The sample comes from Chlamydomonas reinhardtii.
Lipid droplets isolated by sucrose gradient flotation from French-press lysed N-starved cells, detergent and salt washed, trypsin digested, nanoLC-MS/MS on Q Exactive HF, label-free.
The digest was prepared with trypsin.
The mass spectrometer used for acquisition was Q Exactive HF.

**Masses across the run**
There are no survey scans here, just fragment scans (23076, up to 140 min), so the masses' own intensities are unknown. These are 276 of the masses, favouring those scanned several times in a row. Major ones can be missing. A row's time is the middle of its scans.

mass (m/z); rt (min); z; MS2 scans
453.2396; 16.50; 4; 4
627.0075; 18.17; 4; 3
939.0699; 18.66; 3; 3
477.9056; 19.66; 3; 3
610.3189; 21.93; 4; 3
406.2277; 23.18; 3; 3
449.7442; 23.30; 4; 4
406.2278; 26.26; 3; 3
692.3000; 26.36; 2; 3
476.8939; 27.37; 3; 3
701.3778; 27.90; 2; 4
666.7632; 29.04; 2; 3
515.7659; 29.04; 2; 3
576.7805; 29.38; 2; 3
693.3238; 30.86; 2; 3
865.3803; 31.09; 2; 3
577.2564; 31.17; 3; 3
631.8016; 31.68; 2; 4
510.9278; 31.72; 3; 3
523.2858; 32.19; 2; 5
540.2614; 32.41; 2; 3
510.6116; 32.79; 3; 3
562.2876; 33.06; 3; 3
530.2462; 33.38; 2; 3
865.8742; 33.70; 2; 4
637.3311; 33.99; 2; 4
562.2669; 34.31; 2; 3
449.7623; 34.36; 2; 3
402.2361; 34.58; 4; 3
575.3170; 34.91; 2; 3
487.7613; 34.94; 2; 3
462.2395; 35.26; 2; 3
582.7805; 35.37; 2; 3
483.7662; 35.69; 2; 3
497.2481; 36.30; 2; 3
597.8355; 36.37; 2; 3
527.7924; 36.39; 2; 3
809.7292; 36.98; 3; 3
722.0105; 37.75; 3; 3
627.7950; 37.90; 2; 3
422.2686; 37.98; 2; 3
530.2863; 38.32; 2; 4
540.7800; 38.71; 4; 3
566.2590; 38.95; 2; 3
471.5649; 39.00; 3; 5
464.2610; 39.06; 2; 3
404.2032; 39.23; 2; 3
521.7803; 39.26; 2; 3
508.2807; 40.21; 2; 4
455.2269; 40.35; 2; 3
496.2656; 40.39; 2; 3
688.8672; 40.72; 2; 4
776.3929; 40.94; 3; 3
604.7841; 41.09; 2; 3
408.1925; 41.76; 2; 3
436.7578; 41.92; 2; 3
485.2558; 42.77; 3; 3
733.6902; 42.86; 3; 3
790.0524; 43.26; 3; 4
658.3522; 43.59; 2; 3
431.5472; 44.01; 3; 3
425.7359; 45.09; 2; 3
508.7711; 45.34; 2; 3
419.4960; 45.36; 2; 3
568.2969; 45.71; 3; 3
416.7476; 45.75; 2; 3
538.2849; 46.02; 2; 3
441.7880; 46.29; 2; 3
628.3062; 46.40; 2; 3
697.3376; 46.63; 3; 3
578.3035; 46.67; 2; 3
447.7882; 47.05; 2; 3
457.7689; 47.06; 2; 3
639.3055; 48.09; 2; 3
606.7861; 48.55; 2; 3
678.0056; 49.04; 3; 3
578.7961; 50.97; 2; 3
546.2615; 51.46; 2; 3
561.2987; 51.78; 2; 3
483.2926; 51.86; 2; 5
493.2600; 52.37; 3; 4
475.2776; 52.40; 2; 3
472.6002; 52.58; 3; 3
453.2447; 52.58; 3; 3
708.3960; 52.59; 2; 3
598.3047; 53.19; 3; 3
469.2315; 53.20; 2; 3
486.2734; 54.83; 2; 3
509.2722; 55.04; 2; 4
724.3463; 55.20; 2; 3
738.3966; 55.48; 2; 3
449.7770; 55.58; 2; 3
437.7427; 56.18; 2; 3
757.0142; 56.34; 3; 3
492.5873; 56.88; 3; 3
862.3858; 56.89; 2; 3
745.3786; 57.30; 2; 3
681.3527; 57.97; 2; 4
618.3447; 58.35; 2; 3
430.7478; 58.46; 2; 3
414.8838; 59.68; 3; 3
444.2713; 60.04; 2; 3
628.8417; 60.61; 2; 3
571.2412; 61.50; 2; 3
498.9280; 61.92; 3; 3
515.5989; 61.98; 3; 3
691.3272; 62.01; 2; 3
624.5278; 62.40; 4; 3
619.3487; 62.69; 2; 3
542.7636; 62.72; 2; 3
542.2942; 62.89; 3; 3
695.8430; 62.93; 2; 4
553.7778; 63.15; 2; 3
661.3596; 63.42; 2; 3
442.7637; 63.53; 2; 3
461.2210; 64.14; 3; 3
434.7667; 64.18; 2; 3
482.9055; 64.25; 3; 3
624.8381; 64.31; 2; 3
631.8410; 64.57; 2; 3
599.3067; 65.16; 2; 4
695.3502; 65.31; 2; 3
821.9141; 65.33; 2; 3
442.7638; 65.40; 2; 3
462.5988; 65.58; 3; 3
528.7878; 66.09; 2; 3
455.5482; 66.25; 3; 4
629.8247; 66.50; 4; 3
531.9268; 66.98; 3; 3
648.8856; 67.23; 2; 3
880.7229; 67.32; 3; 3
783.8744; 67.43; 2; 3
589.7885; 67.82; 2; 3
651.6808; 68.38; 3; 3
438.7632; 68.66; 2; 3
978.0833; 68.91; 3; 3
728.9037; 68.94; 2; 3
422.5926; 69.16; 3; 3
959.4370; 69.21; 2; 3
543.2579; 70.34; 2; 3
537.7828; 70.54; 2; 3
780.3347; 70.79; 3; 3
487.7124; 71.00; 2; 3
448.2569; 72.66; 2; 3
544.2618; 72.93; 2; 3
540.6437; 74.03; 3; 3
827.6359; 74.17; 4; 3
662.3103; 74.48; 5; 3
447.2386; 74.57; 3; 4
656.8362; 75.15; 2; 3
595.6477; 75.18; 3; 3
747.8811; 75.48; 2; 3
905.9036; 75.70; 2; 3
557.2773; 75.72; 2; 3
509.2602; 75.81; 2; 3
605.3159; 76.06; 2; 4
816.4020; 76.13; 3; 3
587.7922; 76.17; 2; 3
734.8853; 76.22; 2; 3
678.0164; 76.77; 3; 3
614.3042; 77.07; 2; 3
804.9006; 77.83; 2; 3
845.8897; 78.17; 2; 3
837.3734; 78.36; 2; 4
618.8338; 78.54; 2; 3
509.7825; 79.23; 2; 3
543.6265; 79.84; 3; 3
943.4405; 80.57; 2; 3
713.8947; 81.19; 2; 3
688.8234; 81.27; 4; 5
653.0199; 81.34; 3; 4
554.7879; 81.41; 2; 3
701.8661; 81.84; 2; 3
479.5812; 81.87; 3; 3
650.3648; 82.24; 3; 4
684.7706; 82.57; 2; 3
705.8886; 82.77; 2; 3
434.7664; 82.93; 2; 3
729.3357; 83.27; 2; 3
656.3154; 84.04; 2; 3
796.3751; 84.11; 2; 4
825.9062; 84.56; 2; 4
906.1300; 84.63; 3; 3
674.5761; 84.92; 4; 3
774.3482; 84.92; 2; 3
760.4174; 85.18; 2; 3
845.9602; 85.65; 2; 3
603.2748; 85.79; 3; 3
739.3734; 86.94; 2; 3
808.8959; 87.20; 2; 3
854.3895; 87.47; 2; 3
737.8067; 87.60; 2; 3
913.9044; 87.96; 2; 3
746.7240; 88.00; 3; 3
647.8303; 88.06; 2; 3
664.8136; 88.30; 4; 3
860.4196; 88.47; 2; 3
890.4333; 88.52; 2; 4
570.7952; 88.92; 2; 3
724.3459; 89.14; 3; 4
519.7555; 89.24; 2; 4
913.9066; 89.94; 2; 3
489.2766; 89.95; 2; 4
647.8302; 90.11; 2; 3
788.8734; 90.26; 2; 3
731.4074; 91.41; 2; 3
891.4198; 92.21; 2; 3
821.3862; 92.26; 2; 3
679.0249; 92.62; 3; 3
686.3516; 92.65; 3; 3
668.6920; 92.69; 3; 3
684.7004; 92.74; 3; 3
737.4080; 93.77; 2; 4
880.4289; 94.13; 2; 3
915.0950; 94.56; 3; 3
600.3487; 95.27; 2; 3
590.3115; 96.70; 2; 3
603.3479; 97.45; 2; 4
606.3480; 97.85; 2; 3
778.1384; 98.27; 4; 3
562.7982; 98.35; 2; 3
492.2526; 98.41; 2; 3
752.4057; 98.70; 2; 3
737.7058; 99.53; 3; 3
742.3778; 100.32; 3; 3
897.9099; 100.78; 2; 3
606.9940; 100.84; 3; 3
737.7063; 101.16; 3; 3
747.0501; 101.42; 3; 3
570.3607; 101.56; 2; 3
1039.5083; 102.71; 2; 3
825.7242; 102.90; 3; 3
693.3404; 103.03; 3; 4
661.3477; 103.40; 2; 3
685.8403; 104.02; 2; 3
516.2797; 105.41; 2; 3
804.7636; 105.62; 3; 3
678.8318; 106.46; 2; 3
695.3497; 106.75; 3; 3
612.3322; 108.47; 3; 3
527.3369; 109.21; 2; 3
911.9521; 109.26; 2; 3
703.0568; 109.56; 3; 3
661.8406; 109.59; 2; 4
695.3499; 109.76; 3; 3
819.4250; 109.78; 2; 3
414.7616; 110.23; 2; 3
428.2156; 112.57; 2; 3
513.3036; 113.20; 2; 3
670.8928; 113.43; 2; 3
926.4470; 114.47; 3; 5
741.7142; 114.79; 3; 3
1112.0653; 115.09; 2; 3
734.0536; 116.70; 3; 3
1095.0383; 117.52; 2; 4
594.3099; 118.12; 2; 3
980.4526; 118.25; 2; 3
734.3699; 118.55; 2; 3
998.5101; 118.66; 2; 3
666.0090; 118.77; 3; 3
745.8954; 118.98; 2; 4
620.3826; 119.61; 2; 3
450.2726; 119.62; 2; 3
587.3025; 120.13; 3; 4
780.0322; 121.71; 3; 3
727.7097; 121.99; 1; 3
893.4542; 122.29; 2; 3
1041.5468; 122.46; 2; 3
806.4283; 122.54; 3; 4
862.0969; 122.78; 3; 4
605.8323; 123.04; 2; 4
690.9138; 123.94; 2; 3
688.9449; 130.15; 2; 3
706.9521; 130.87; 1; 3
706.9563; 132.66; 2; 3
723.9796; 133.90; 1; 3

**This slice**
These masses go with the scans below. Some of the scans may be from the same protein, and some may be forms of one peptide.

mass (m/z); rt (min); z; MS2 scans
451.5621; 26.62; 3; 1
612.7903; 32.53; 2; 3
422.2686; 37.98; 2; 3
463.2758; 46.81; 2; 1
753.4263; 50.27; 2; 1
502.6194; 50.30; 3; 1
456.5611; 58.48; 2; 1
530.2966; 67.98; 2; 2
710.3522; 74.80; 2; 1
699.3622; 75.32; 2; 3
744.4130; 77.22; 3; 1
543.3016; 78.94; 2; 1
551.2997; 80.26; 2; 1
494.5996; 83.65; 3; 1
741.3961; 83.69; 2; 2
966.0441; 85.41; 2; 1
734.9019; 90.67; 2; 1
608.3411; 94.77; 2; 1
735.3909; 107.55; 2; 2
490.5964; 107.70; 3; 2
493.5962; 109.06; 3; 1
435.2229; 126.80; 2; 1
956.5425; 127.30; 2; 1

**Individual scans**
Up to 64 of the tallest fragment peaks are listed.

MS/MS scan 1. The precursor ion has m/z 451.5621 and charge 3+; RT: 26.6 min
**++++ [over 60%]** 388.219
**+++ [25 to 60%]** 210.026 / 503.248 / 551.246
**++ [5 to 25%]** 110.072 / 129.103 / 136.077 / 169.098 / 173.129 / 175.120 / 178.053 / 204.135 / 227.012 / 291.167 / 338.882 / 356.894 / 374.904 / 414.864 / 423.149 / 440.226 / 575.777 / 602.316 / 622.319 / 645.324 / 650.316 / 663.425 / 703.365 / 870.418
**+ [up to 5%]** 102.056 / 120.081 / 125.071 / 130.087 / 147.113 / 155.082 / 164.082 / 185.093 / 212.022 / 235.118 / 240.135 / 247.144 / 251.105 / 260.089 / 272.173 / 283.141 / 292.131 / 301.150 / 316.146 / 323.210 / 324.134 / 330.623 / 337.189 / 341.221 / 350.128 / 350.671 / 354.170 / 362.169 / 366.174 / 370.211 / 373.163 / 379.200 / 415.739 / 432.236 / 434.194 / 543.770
Labelled peaks: 147.113 y1 +K, 204.135 y2 +G, 291.167 y3 +S, 388.219 y4 +P, 503.248 y5 +D, 602.316 y6 +V, 703.365 y7 +T, 379.200 b3 +KYS, 551.246 b5 +GD, 650.316 b6 +V, 129.103 y1-H2O, 130.087 y1-NH3, 370.211 y4-H2O, 362.169 b3-NH3, 622.319 a6, 185.093 internal PS, 251.105 internal YS, 260.089 internal SGD, 423.149 internal YSGD, 136.077 imm(Y)
Putative peptide: KYSGDVTVDPSGK
Reliability: 99%
Source protein: Uncharacterized protein (CHLRE_01g013700v5, A8HPF4)

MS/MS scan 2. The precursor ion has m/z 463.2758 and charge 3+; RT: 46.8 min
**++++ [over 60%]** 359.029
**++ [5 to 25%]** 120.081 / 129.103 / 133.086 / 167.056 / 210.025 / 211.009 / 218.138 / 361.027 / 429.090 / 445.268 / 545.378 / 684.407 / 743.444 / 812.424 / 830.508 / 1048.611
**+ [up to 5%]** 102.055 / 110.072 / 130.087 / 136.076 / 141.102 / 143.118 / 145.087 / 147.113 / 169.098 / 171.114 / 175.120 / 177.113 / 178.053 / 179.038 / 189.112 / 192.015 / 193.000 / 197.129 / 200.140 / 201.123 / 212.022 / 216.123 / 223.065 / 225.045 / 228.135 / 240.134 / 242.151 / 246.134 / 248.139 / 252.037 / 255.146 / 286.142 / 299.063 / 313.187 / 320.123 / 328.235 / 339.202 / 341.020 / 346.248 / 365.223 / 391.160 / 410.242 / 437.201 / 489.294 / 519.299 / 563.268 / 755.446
Labelled peaks: 147.113 y1 +K, 346.248 y3 +KA, 545.378 y5 +AK, 830.508 y8 +GDI, 489.294 y9(2+) +F, 1048.611 y10 +A, 169.098 b2 +PA, 240.134 b3 +A, 339.202 b4 +V, 410.242 b5 +A, 129.103 y1-H2O, 130.087 y1-NH3, 200.140 y2-H2O, 201.123 y2-NH3, 328.235 y3-H2O, 141.102 a2, 120.081 imm(F)
Putative peptide: PAAVAFGDIAKKAK picked at isotope +1
Reliability: 99%
Source protein: Uncharacterized protein (CHLRE_01g013700v5, A8HPF4)

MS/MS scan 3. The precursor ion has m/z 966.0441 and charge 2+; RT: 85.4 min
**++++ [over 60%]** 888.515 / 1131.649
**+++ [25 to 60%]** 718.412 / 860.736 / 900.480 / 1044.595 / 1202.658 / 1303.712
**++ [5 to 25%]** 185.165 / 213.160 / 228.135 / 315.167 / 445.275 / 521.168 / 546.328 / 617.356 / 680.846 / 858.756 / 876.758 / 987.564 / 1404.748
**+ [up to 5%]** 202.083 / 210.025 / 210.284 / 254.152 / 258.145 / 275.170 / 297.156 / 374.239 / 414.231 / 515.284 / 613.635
Labelled peaks: 275.170 y2 +QK, 374.239 y3 +V, 445.275 y4 +A, 546.328 y5 +T, 617.356 y6 +A, 718.412 y7 +T, 888.515 y9 +GI, 987.564 y10 +V, 1044.595 y11 +G, 1131.649 y12 +S, 1202.658 y13 +A, 1303.712 y14 +T, 1404.748 y15 +T, 213.160 b2 +LV, 258.145 y2-NH3, 900.480 y19-H2O(2+), 185.165 a2, 202.083 internal NS, 228.135 internal IN, 297.156 internal INS-H2O, 315.167 internal INS, 414.231 internal VINS
Putative peptide: LVINSTTASGVGITATAVQK
Reliability: 99%
Source protein: Uncharacterized protein (CHLRE_01g013700v5, A8HPF4)

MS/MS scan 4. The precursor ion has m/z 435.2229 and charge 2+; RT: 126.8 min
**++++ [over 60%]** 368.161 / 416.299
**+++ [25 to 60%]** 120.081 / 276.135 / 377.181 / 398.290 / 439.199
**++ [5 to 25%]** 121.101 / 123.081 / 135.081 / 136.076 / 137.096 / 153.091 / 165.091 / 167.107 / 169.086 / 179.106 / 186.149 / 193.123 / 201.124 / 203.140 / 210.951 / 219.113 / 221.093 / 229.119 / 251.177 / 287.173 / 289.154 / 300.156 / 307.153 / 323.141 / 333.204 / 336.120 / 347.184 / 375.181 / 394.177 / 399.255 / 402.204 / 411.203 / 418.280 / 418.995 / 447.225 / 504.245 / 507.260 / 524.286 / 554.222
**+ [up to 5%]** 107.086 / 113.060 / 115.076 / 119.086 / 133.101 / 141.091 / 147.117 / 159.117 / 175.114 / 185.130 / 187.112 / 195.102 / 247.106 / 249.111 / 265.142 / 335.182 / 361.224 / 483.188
Labelled peaks: 203.140 y2 +LA, 221.093 b2 +YG, 368.161 b3 +F, 439.199 b4 +A, 185.130 y2-H2O, 300.156 y3-H2O, 411.203 a4, 276.135 internal GFA, 447.225 internal FALD, 120.081 imm(F), 136.076 imm(Y)
Putative peptide: YGFALDLA
Reliability: 95%
Source protein: Uncharacterized protein (CHLRE_01g013700v5, A8HPF4)

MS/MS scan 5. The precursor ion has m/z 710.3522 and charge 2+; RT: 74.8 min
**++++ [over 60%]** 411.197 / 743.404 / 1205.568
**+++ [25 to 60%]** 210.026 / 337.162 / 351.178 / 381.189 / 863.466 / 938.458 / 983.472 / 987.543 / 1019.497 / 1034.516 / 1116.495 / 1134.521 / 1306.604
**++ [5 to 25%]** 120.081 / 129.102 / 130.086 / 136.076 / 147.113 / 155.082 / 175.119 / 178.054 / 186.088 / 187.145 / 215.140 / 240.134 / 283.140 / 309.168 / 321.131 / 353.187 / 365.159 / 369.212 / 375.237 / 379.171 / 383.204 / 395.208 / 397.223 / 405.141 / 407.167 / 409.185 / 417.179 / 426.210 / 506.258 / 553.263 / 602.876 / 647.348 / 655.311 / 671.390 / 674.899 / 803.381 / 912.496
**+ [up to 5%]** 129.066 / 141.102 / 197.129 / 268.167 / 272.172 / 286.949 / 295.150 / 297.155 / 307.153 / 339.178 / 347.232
Labelled peaks: 147.113 y1 +K, 347.232 y3 +SI, 1019.497 y9, 1134.521 y10 +D, 1205.568 y11 +A, 1306.604 y12 +T, 215.140 b2 +LT, 129.102 y1-H2O, 130.086 y1-NH3, 197.129 b2-H2O, 268.167 b3-H2O, 187.145 a2, 136.076 imm(Y)
Putative peptide: LTADYSSEALSIK + a sodium ion in place of a proton (+21.982 Da) (site open)
Reliability: 90%
Source protein: Uncharacterized protein (CHLRE_01g013700v5, A8HPF4)

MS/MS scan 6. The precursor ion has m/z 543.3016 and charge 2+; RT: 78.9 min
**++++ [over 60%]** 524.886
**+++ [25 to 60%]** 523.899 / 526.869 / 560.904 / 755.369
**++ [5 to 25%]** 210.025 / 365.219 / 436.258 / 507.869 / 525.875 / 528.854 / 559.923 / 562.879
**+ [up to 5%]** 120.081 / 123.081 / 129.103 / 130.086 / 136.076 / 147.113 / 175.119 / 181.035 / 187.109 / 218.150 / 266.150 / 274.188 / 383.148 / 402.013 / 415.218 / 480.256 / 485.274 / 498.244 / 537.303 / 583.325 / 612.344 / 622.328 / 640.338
Labelled peaks: 147.113 y1 +K, 218.150 y2 +A, 266.150 b3 +[+26.0157]-PAA, 365.219 b4 +V, 436.258 b5 +A, 583.325 b6 +F, 755.369 b8 +GD, 129.103 y1-H2O, 130.086 y1-NH3, 485.274 y5-H2O, 120.081 imm(F)
Putative peptide: [+26.0157]-PAAVAFGDIAK
Reliability: 90%
Source protein: Uncharacterized protein (CHLRE_01g013700v5, A8HPF4)

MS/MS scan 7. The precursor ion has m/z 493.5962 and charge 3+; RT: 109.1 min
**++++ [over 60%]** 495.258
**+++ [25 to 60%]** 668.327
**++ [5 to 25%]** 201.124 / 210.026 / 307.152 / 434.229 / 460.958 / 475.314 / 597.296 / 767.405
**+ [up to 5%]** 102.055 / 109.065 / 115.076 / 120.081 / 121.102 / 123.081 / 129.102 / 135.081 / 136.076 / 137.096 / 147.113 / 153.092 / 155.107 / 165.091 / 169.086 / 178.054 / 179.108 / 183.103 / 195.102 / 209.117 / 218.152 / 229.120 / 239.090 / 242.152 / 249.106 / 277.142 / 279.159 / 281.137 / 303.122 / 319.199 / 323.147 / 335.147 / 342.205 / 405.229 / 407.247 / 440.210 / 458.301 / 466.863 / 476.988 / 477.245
Labelled peaks: 147.113 y1 +K, 218.152 y2 +A, 319.199 y3 +T, 434.229 y4 +D, 597.296 y5 +Y, 668.327 y6 +A, 767.405 y7 +V, 229.120 b2 +DI, 342.205 b3 +L, 129.102 y1-H2O, 440.210 y8-NH3(2+), 201.124 a2, 242.152 internal LGA, 102.055 imm(E), 136.076 imm(Y)
Putative peptide: DILLGAEVAYDTAK
Reliability: 99%
Source protein: Uncharacterized protein (CHLRE_01g013700v5, A8HPF4)

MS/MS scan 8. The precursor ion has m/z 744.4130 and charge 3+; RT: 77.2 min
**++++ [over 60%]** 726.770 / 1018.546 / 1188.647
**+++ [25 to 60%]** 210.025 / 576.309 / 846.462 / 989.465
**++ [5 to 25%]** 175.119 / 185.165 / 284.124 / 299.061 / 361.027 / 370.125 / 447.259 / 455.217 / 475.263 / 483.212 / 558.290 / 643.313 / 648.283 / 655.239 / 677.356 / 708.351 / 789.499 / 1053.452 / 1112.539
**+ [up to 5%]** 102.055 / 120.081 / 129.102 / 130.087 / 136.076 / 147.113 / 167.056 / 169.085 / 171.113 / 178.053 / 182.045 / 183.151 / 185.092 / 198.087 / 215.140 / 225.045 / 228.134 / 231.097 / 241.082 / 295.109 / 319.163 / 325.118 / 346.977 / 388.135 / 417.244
Against scan 3, the neutral mass is about 300.14 Da heavier. Shifted by that mass: scan 3's y5 to 846.462 (y8 here), y7 to 1018.546 (y10 here), y9 to 1188.647 (y12 here).
Labelled peaks: 147.113 y1 +K, 319.163 y3 +GD, 447.259 y4 +K, 846.462 y8, 1018.546 y10 +TA, 1188.647 y12 +GI, 129.102 y1-H2O, 130.087 y1-NH3, 558.290 y5-NH3, 185.165 a2
Putative peptide: LVINSTTASGVGITATAVQKGDK
Reliability: 90%
Source protein: Uncharacterized protein (CHLRE_01g013700v5, A8HPF4)
Likely interfering peptide: EEELFM[+15.9949]PDAVDM[+15.9949]NTTATQR (3+), giving 175.119 y1, 388.135 b3, 475.263 y4, 576.309 y5, 648.283 b5, 677.356 y6

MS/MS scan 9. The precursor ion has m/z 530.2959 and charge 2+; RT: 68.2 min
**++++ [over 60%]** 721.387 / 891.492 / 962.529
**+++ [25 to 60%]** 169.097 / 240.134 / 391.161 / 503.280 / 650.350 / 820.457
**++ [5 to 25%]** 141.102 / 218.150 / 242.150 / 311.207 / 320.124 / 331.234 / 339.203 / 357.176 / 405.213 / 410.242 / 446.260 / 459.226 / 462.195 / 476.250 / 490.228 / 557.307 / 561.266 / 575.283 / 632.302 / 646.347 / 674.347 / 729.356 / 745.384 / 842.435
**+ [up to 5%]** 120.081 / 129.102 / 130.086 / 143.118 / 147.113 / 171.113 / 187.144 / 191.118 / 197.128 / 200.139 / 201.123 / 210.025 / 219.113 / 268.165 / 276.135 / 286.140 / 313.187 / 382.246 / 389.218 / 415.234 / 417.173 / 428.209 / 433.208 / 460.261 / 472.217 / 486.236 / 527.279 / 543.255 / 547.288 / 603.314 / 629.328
Relative to scan 6, this peptide measures about 26.01 Da lighter. Recurring here: scan 6's y1 and y2. Shifted by that mass: that scan's b3 to 240.134, b4 to 339.203, b5 to 410.242, b6 to 557.307, b8 to 729.356.
Labelled peaks: 147.113 y1 +K, 218.150 y2 +A, 331.234 y3 +I, 446.260 y4 +D, 503.280 y5 +G, 650.350 y6 +F, 721.387 y7 +A, 820.457 y8 +V, 891.492 y9 +A, 962.529 y10 +A, 169.097 b2 +PA, 240.134 b3 +A, 339.203 b4 +V, 410.242 b5 +A, 557.307 b6 +F, 729.356 b8 +GD, 842.435 b9 +I, 129.102 y1-H2O, 130.086 y1-NH3, 200.139 y2-H2O, 201.123 y2-NH3, 141.102 a2, 311.207 a4, 382.246 a5, 143.118 internal AV-CO, 171.113 internal AV, 191.118 internal AF-CO, 219.113 internal AF, 242.150 internal AAV, 276.135 internal AFG, 286.140 internal GDI, 313.187 internal AAVA, 320.124 internal FGD, 357.176 internal GDIA, 389.218 internal AVAF, 391.161 internal AFGD, 433.208 internal FGDI, 120.081 imm(F)
Putative peptide: PAAVAFGDIAK
Reliability: 99%
Source protein: Uncharacterized protein (CHLRE_01g013700v5, A8HPF4)

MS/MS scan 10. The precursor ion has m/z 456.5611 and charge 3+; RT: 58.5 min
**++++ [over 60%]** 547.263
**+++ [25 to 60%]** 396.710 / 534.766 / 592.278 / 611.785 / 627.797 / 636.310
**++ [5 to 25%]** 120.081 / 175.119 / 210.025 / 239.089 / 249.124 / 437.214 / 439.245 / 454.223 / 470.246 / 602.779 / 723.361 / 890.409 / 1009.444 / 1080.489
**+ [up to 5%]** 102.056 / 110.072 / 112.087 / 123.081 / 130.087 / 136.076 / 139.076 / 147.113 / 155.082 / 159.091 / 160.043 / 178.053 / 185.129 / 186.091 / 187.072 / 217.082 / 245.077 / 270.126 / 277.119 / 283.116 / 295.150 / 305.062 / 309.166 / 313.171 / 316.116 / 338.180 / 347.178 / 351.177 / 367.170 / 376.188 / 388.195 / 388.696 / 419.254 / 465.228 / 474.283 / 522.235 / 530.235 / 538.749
Labelled peaks: 175.119 y1 +R, 437.214 y3 +FD, 470.246 y7(2+), 534.766 y8(2+) +E, 592.278 y9(2+) +D, 627.797 y10(2+) +A, 185.129 b2 +IA, 723.361 y5-NH3, 316.116 internal ADE, 102.056 imm(E), 112.087 imm(R-NH3), 120.081 imm(F)
Putative peptide: IADEAQFRFDR
Reliability: 99%
Source protein: Uncharacterized protein (CHLRE_01g000900v5, A0A2K3E4Q3)

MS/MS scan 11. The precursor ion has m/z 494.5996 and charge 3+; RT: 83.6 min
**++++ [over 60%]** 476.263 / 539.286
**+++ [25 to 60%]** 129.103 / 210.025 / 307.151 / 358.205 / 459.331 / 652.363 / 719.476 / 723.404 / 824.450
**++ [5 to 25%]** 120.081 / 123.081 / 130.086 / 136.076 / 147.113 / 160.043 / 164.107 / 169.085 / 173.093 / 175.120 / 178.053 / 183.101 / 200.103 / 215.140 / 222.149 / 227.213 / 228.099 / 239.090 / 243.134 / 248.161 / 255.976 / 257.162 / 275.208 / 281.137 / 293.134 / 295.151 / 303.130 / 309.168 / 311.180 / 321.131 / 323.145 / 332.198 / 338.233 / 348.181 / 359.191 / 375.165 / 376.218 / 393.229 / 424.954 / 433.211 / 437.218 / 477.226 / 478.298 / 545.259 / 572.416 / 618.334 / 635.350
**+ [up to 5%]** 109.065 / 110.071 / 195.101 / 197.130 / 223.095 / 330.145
Labelled peaks: 147.113 y1 +K, 248.161 y2 +T, 376.218 y3 +Q, 539.286 y4 +Y, 652.363 y5 +L, 723.404 y6 +A, 824.450 y7 +T, 243.134 b2 +LE, 545.259 b6, 129.103 y1-H2O, 130.086 y1-NH3, 358.205 y3-H2O, 359.191 y3-NH3, 215.140 a2, 303.130 internal SSGA, 136.076 imm(Y)
Putative peptide: LESSGALTALYQTK
Reliability: 99%
Source protein: Uncharacterized protein (CHLRE_01g013700v5, A8HPF4)

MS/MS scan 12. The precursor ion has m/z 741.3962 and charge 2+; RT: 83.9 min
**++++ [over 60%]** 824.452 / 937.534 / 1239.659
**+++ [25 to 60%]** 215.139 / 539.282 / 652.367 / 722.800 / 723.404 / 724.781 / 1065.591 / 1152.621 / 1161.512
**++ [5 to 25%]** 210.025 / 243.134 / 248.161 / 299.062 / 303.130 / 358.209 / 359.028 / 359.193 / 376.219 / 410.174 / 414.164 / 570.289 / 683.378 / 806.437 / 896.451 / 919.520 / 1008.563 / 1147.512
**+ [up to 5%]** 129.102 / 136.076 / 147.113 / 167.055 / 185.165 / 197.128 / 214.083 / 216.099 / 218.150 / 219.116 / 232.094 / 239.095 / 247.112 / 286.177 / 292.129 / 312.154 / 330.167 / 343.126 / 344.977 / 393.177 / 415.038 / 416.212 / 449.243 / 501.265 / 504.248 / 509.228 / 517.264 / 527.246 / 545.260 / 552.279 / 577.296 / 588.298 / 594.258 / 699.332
Same neutral mass as scan 11, at another charge and at about the same time. The peaks in common include scan 11's b6, y1, y2, y3, y4, y5, y6 and y7.
Labelled peaks: 147.113 y1 +K, 248.161 y2 +T, 376.219 y3 +Q, 539.282 y4 +Y, 652.367 y5 +L, 723.404 y6 +A, 824.452 y7 +T, 937.534 y8 +L, 1008.563 y9 +A, 1065.591 y10 +G, 1152.621 y11 +S, 1239.659 y12 +S, 243.134 b2 +LE, 330.167 b3 +S, 545.260 b6 +SGA, 129.102 y1-H2O, 358.209 y3-H2O, 359.193 y3-NH3, 806.437 y7-H2O, 919.520 y8-H2O, 312.154 b3-H2O, 527.246 b6-H2O, 215.139 a2, 517.264 a6, 214.083 internal SSG-H2O, 216.099 internal SGA, 232.094 internal SSG, 286.177 internal ALT, 292.129 internal YQ, 303.130 internal SSGA, 393.177 internal YQT, 449.243 internal TALY, 136.076 imm(Y)
Putative peptide: LESSGALTALYQTK
Reliability: 99%
Source protein: Uncharacterized protein (CHLRE_01g013700v5, A8HPF4)

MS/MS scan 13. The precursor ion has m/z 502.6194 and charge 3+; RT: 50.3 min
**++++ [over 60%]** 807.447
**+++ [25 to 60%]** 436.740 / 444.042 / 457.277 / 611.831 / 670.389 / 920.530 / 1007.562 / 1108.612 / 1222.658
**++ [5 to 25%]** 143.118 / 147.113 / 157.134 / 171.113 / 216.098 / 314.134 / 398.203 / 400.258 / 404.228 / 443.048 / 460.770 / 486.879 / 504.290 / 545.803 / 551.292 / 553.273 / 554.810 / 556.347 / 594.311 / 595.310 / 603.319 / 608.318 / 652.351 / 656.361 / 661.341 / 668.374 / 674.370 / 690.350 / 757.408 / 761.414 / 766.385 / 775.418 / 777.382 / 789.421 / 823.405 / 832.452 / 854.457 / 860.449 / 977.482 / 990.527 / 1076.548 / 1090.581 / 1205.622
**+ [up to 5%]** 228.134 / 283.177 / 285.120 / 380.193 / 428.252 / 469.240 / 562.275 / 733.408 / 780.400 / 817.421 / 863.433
Labelled peaks: 147.113 y1 +K, 400.258 y4 +PGV, 457.277 y5 +G, 556.347 y6 +V, 670.389 y7 +N, 807.447 y8 +H, 404.228 y8(2+), 920.530 y9 +I, 460.770 y9(2+), 1007.562 y10 +S, 504.290 y10(2+), 1108.612 y11 +T, 554.810 y11(2+), 1222.658 y12 +N, 611.831 y12(2+), 668.374 y13(2+) +I, 171.113 b2 +VA, 545.803 y11-H2O(2+), 1205.622 y12-NH3, 603.319 y12-NH3(2+), 143.118 a2, 216.098 internal NT, 228.134 internal IN
Putative peptide: VAINTSIHNVGPGVK
Reliability: 99%
Source protein: Uncharacterized protein (CHLRE_01g013700v5, A8HPF4)

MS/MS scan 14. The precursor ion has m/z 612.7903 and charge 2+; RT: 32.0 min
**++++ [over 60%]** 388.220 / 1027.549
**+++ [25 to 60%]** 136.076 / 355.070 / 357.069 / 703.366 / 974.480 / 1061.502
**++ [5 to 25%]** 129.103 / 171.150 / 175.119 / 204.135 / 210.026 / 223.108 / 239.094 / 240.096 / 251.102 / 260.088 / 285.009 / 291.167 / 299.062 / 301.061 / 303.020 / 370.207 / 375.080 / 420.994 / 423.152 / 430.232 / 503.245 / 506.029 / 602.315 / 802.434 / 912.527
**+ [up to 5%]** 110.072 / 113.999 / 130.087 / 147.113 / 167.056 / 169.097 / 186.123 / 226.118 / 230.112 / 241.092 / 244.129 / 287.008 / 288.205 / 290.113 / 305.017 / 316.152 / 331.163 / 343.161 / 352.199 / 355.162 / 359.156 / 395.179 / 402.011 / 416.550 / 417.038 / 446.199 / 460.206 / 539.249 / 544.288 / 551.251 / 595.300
Against scan 1, the neutral mass is about 128.10 Da lighter. The peaks in common include that scan's y1, y2, y3, y4, y5, y6 and y7. Shifted by that mass: scan 1's b3 to 251.102 (b2 here), b5 to 423.152 (b4 here).
Labelled peaks: 147.113 y1 +K, 204.135 y2 +G, 291.167 y3 +S, 388.220 y4 +P, 503.245 y5 +D, 602.315 y6 +V, 703.366 y7 +T, 802.434 y8 +V, 974.480 y10 +GD, 1061.502 y11 +S, 251.102 b2 +YS, 423.152 b4 +GD, 129.103 y1-H2O, 130.087 y1-NH3, 186.123 y2-H2O, 370.207 y4-H2O, 290.113 b3-H2O, 223.108 a2, 260.088 internal SGD, 316.152 internal DVT, 359.156 internal SGDV, 136.076 imm(Y)
Putative peptide: YSGDVTVDPSGK
Reliability: 99%
Source protein: Uncharacterized protein (CHLRE_01g013700v5, A8HPF4)

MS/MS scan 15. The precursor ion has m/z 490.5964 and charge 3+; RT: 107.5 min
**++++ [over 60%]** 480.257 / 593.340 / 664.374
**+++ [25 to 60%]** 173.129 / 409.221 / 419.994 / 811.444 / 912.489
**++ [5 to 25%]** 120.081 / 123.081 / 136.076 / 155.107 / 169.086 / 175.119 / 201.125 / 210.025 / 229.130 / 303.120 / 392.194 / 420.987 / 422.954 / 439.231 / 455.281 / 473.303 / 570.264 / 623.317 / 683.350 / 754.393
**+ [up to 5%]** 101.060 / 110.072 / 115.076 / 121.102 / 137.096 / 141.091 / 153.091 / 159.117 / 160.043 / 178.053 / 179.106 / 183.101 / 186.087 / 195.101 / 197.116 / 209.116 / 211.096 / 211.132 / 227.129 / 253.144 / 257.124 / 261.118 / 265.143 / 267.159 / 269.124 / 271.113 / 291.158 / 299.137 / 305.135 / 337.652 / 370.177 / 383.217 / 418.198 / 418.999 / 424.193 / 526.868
Labelled peaks: 175.119 y1 +R, 409.221 y3 +YA, 480.257 y4 +A, 593.340 y5 +L, 664.374 y6 +A, 811.444 y7 +F, 912.489 y8 +T, 201.125 b2 +SL, 229.130 y2-NH3, 392.194 y3-NH3, 683.350 y14-NH3(2+), 439.231 b6-H2O, 173.129 a2, 186.087 internal AGG, 257.124 internal AGGA, 120.081 imm(F), 136.076 imm(Y)
Putative peptide: SLAGGATTFALAYAR
Reliability: 99%
Source protein: Uncharacterized protein (CHLRE_01g013700v5, A8HPF4)

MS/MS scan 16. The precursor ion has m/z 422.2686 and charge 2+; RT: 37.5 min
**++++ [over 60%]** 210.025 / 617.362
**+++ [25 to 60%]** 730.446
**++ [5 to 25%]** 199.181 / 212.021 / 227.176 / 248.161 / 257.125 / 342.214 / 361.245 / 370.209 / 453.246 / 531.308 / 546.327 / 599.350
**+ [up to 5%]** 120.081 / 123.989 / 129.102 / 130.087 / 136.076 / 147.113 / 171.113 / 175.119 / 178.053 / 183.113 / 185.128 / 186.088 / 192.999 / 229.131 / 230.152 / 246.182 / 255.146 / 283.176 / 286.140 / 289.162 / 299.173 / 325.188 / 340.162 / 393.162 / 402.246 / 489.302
Labelled peaks: 147.113 y1 +K, 248.161 y2 +T, 361.245 y3 +L, 489.302 y5 +GA, 546.327 y6 +G, 617.362 y7 +A, 730.446 y8 +L, 227.176 b2 +IL, 129.102 y1-H2O, 130.087 y1-NH3, 230.152 y2-H2O, 599.350 y7-H2O, 199.181 a2, 185.128 internal LA, 186.088 internal AGG, 257.125 internal AGGA, 299.173 internal LAGG
Putative peptide: ILAGGALTK
Reliability: 99%
Source protein: Uncharacterized protein (CHLRE_01g013700v5, A8HPF4)

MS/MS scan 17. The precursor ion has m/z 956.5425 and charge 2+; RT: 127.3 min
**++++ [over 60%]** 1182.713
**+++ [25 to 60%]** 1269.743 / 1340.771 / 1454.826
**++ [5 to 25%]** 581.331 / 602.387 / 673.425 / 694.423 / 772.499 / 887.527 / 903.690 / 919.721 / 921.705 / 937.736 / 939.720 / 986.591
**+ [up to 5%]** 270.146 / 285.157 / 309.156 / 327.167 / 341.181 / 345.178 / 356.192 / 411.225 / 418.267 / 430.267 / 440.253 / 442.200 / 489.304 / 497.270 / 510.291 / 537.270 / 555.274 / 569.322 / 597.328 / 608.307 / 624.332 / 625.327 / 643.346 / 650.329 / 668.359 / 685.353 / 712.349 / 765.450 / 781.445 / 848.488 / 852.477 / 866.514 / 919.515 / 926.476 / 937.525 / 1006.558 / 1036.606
Labelled peaks: 418.267 y4, 489.304 y5 +A, 602.387 y6 +L, 673.425 y7 +A, 772.499 y8 +V, 887.527 y9 +D, 986.591 y10 +V, 1182.713 y12 +PV, 1269.743 y13 +S, 1340.771 y14 +A, 1454.826 y15 +N, 345.178 b4, 643.346 b7 +LNA, 270.146 b3-H2O, 327.167 b4-H2O, 440.253 b5-H2O, 555.274 b6-NH3, 625.327 b7-H2O, 285.157 internal GLN, 356.192 internal GLNA, 411.225 internal PVVD, 510.291 internal PVVDV, 581.331 internal PVVDVA
Putative peptide: STVGLNASPVVDVALATAVK
Reliability: 99%
Source protein: Uncharacterized protein (CHLRE_01g013700v5, A8HPF4)

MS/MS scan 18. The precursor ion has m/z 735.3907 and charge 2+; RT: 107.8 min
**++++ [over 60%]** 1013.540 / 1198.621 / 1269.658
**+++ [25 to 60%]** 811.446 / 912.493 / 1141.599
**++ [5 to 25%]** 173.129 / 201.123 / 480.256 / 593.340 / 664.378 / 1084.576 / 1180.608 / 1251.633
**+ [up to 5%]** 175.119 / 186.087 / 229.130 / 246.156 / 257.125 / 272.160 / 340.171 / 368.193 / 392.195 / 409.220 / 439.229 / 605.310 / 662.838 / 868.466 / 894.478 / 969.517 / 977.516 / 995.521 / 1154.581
The same neutral mass as scan 15, in a different charge state and at about the same time. Shared peaks include that scan's b2, y1, y3, y4, y5, y6, y7 and y8.
Labelled peaks: 175.119 y1 +R, 246.156 y2 +A, 409.220 y3 +Y, 480.256 y4 +A, 593.340 y5 +L, 664.378 y6 +A, 811.446 y7 +F, 912.493 y8 +T, 1013.540 y9 +T, 1084.576 y10 +A, 1141.599 y11 +G, 1198.621 y12 +G, 1269.658 y13 +A, 201.123 b2 +SL, 272.160 b3 +A, 229.130 y2-NH3, 392.195 y3-NH3, 894.478 y8-H2O, 995.521 y9-H2O, 1180.608 y12-H2O, 368.193 b5-H2O, 439.229 b6-H2O, 173.129 a2, 186.087 internal AGG, 257.125 internal AGGA
Putative peptide: SLAGGATTFALAYAR
Reliability: 99%
Source protein: Uncharacterized protein (CHLRE_01g013700v5, A8HPF4)

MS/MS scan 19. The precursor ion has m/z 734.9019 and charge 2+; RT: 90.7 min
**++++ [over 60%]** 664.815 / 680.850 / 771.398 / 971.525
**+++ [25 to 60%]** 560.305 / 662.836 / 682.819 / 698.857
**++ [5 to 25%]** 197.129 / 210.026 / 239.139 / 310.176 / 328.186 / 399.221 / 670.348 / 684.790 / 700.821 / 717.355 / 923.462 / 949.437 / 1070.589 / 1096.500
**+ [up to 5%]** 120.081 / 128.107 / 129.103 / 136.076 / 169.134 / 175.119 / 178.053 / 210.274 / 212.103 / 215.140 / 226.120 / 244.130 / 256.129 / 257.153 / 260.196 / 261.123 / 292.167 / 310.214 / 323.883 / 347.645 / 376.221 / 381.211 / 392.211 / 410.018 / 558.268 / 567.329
Labelled peaks: 392.211 y4, 560.305 y6 +PA, 771.398 y8 +PN, 971.525 y10 +SL, 1070.589 y11 +V, 257.153 b2 +[+42.0106]-LT, 328.186 b3 +A, 399.221 b4 +A, 129.103 y1-H2O, 239.139 b2-H2O, 310.176 b3-H2O, 381.211 b4-H2O, 128.107 a1, 226.120 internal TAA-H2O, 244.130 internal TAA, 256.129 internal PAS
Putative peptide: [+42.0106]-LTAAVSLPNPASSAK
Reliability: 80%
Source protein: Uncharacterized protein (CHLRE_01g013700v5, A8HPF4), if the peptide is right

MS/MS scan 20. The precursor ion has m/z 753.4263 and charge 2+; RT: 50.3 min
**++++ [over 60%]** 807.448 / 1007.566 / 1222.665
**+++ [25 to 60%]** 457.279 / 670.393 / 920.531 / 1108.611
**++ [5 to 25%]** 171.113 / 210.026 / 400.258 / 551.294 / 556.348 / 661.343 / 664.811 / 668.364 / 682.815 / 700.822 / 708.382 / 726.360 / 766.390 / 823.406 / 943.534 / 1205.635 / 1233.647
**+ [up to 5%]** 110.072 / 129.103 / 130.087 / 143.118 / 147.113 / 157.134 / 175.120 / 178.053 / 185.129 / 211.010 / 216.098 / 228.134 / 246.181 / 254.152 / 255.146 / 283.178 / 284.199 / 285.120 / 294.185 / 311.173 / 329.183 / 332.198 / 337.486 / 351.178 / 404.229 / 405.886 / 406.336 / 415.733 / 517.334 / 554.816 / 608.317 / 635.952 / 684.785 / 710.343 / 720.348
The same neutral mass as scan 13, in a different charge state and at about the same time. The peaks in common include that scan's y8, y8(2+), y9, y10, y11, y11(2+), y12 and y13(2+).
Labelled peaks: 147.113 y1 +K, 246.181 y2 +V, 400.258 y4 +PG, 457.279 y5 +G, 556.348 y6 +V, 670.393 y7 +N, 807.448 y8 +H, 404.229 y8(2+), 920.531 y9 +I, 1007.566 y10 +S, 1108.611 y11 +T, 554.816 y11(2+), 1222.665 y12 +N, 668.364 y13(2+) +I, 171.113 b2 +VA, 284.199 b3 +I, 129.103 y1-H2O, 130.087 y1-NH3, 1205.635 y12-NH3, 143.118 a2, 157.134 internal AI-CO, 185.129 internal AI, 216.098 internal NT, 228.134 internal IN, 254.152 internal VGP, 311.173 internal VGPG, 329.183 internal INT, 351.178 internal HNV, 110.072 imm(H)
Putative peptide: VAINTSIHNVGPGVK
Reliability: 99%
Source protein: Uncharacterized protein (CHLRE_01g013700v5, A8HPF4)

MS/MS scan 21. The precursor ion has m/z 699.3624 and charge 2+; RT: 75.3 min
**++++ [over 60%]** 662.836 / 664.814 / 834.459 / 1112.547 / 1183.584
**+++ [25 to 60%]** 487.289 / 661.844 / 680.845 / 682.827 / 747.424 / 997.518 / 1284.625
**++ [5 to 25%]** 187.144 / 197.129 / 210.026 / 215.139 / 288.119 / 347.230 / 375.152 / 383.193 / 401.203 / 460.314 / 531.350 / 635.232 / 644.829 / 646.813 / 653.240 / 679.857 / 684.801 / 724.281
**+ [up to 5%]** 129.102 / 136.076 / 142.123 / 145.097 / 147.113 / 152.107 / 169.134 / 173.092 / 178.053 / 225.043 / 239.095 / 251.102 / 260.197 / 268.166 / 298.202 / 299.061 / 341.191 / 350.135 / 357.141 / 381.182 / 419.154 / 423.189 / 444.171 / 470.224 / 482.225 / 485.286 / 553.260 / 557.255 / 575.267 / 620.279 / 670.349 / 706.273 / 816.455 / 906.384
Relative to scan 5, this peptide measures about 21.98 Da lighter. The peaks in common include scan 5's b2, y1 and y3. Moved by the same mass: scan 5's y9 to 997.518, y10 to 1112.547, y11 to 1183.584, y12 to 1284.625.
Labelled peaks: 147.113 y1 +K, 260.197 y2 +I, 347.230 y3 +S, 460.314 y4 +L, 531.350 y5 +A, 747.424 y7 +SE, 834.459 y8 +S, 997.518 y9 +Y, 1112.547 y10 +D, 1183.584 y11 +A, 1284.625 y12 +T, 215.139 b2 +LT, 401.203 b4 +AD, 129.102 y1-H2O, 816.455 y8-H2O, 197.129 b2-H2O, 268.166 b3-H2O, 383.193 b4-H2O, 187.144 a2, 145.097 internal TA-CO, 173.092 internal TA, 251.102 internal YS, 288.119 internal TAD, 350.135 internal ADY, 375.152 internal SSEA, 136.076 imm(Y)
Putative peptide: LTADYSSEALSIK
Reliability: 99%
Source protein: Uncharacterized protein (CHLRE_01g013700v5, A8HPF4)

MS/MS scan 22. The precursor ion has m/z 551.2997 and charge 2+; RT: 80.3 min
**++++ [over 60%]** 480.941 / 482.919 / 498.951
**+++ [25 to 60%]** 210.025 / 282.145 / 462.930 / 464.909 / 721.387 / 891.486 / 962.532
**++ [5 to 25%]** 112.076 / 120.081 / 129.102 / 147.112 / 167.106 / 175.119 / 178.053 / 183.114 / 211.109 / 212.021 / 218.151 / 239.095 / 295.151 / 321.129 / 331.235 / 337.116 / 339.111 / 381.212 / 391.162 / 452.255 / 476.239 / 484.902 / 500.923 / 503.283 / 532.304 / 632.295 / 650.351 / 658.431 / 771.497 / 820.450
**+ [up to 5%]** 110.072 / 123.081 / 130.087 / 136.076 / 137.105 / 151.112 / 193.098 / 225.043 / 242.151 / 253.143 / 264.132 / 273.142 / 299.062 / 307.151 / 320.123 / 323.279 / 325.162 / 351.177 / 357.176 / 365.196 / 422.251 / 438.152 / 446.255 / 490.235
Against scan 9, this peptide measures about 42.01 Da heavier. Recurring here: that scan's y3, y4, y5, y6, y7, y8, y9 and y10. Shifted by that mass: that scan's b2 to 211.109, b3 to 282.145, b4 to 381.212, b5 to 452.255.
Labelled peaks: 147.112 y1 +K, 218.151 y2 +A, 331.235 y3 +I, 446.255 y4 +D, 503.283 y5 +G, 650.351 y6 +F, 721.387 y7 +A, 820.450 y8 +V, 891.486 y9 +A, 962.532 y10 +A, 211.109 b2 +[+42.0106]-PA, 282.145 b3 +A, 381.212 b4 +V, 452.255 b5 +A, 129.102 y1-H2O, 130.087 y1-NH3, 193.098 b2-H2O, 264.132 b3-H2O, 112.076 a1, 183.114 a2, 242.151 internal AAV, 320.123 internal FGD, 357.176 internal GDIA, 391.162 internal AFGD, 120.081 imm(F)
Putative peptide: [+42.0106]-PAAVAFGDIAK
Reliability: 99%
Source protein: Uncharacterized protein (CHLRE_01g013700v5, A8HPF4)

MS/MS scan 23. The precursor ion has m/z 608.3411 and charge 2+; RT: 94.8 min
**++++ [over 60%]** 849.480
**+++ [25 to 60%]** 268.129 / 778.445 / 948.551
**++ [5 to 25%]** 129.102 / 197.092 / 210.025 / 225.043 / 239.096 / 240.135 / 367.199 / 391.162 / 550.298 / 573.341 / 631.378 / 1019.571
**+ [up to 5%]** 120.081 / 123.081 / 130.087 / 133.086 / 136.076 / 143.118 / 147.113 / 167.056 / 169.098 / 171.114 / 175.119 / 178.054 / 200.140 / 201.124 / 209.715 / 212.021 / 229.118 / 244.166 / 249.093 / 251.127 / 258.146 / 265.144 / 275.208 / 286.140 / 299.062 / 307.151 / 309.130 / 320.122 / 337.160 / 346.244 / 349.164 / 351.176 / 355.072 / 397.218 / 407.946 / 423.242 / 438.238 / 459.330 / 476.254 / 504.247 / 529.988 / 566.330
Labelled peaks: 147.113 y1 +K, 275.208 y2 +K, 346.244 y3 +A, 459.330 y4 +I, 631.378 y6 +GD, 778.445 y7 +F, 849.480 y8 +A, 948.551 y9 +V, 197.092 b2 +[+27.9949]-PA, 268.129 b3 +A, 367.199 b4 +V, 438.238 b5 +A, 129.102 y1-H2O, 130.087 y1-NH3, 169.098 a2, 240.135 a3, 143.118 internal AV-CO, 171.114 internal AV, 200.140 internal AK, 201.124 internal DI-CO, 229.118 internal DI, 286.140 internal GDI, 320.122 internal FGD, 391.162 internal AFGD, 120.081 imm(F)
Putative peptide: [+27.9949]-PAAVAFGDIAKK
Reliability: 90%
Source protein: Uncharacterized protein (CHLRE_01g013700v5, A8HPF4)

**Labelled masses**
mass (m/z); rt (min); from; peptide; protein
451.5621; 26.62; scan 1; KYSGDVTVDPSGK; Uncharacterized protein (A8HPF4)
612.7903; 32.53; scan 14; YSGDVTVDPSGK; Uncharacterized protein (A8HPF4)
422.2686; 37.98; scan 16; ILAGGALTK; Uncharacterized protein (A8HPF4)
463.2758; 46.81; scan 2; PAAVAFGDIAKKAK picked at isotope +1; Uncharacterized protein (A8HPF4)
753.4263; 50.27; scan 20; VAINTSIHNVGPGVK; Uncharacterized protein (A8HPF4)
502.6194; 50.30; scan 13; VAINTSIHNVGPGVK; Uncharacterized protein (A8HPF4)
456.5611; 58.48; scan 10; IADEAQFRFDR; Uncharacterized protein (A0A2K3E4Q3)
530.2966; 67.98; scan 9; PAAVAFGDIAK; Uncharacterized protein (A8HPF4)
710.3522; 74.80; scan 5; LTADYSSEALSIK and a sodium ion in place of a proton (+21.982 Da), position not fixed by the fragments; Uncharacterized protein (A8HPF4)
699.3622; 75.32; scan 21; LTADYSSEALSIK; Uncharacterized protein (A8HPF4)
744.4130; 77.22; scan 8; LVINSTTASGVGITATAVQKGDK; Uncharacterized protein (A8HPF4)
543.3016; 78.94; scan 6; [+26.0157]-PAAVAFGDIAK; Uncharacterized protein (A8HPF4)
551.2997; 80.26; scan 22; [+42.0106]-PAAVAFGDIAK; Uncharacterized protein (A8HPF4)
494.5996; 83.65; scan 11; LESSGALTALYQTK; Uncharacterized protein (A8HPF4)
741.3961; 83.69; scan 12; LESSGALTALYQTK; Uncharacterized protein (A8HPF4)
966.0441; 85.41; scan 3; LVINSTTASGVGITATAVQK; Uncharacterized protein (A8HPF4)
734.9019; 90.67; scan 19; [+42.0106]-LTAAVSLPNPASSAK (uncertain); Uncharacterized protein (A8HPF4), if the peptide is right
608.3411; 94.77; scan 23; [+27.9949]-PAAVAFGDIAKK; Uncharacterized protein (A8HPF4)
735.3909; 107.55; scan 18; SLAGGATTFALAYAR; Uncharacterized protein (A8HPF4)
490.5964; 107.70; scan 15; SLAGGATTFALAYAR; Uncharacterized protein (A8HPF4)
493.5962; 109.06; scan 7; DILLGAEVAYDTAK; Uncharacterized protein (A8HPF4)
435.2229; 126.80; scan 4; YGFALDLA; Uncharacterized protein (A8HPF4)
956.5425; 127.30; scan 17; STVGLNASPVVDVALATAVK; Uncharacterized protein (A8HPF4)

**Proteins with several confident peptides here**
- Scans 1, 2, 3, 4, 5, 6, 7, 8, 9, 11, 12, 13, 14, 15, 16, 17, 18, 20, 21, 22 and 23: 15 peptides of Uncharacterized protein (CHLRE_01g013700v5, A8HPF4). These scans cover residues 2-15, 33-55, 70-97, 113-159, 210-233, 236-249 and 273-280 of its 280 residues. Scan 19 may belong here too.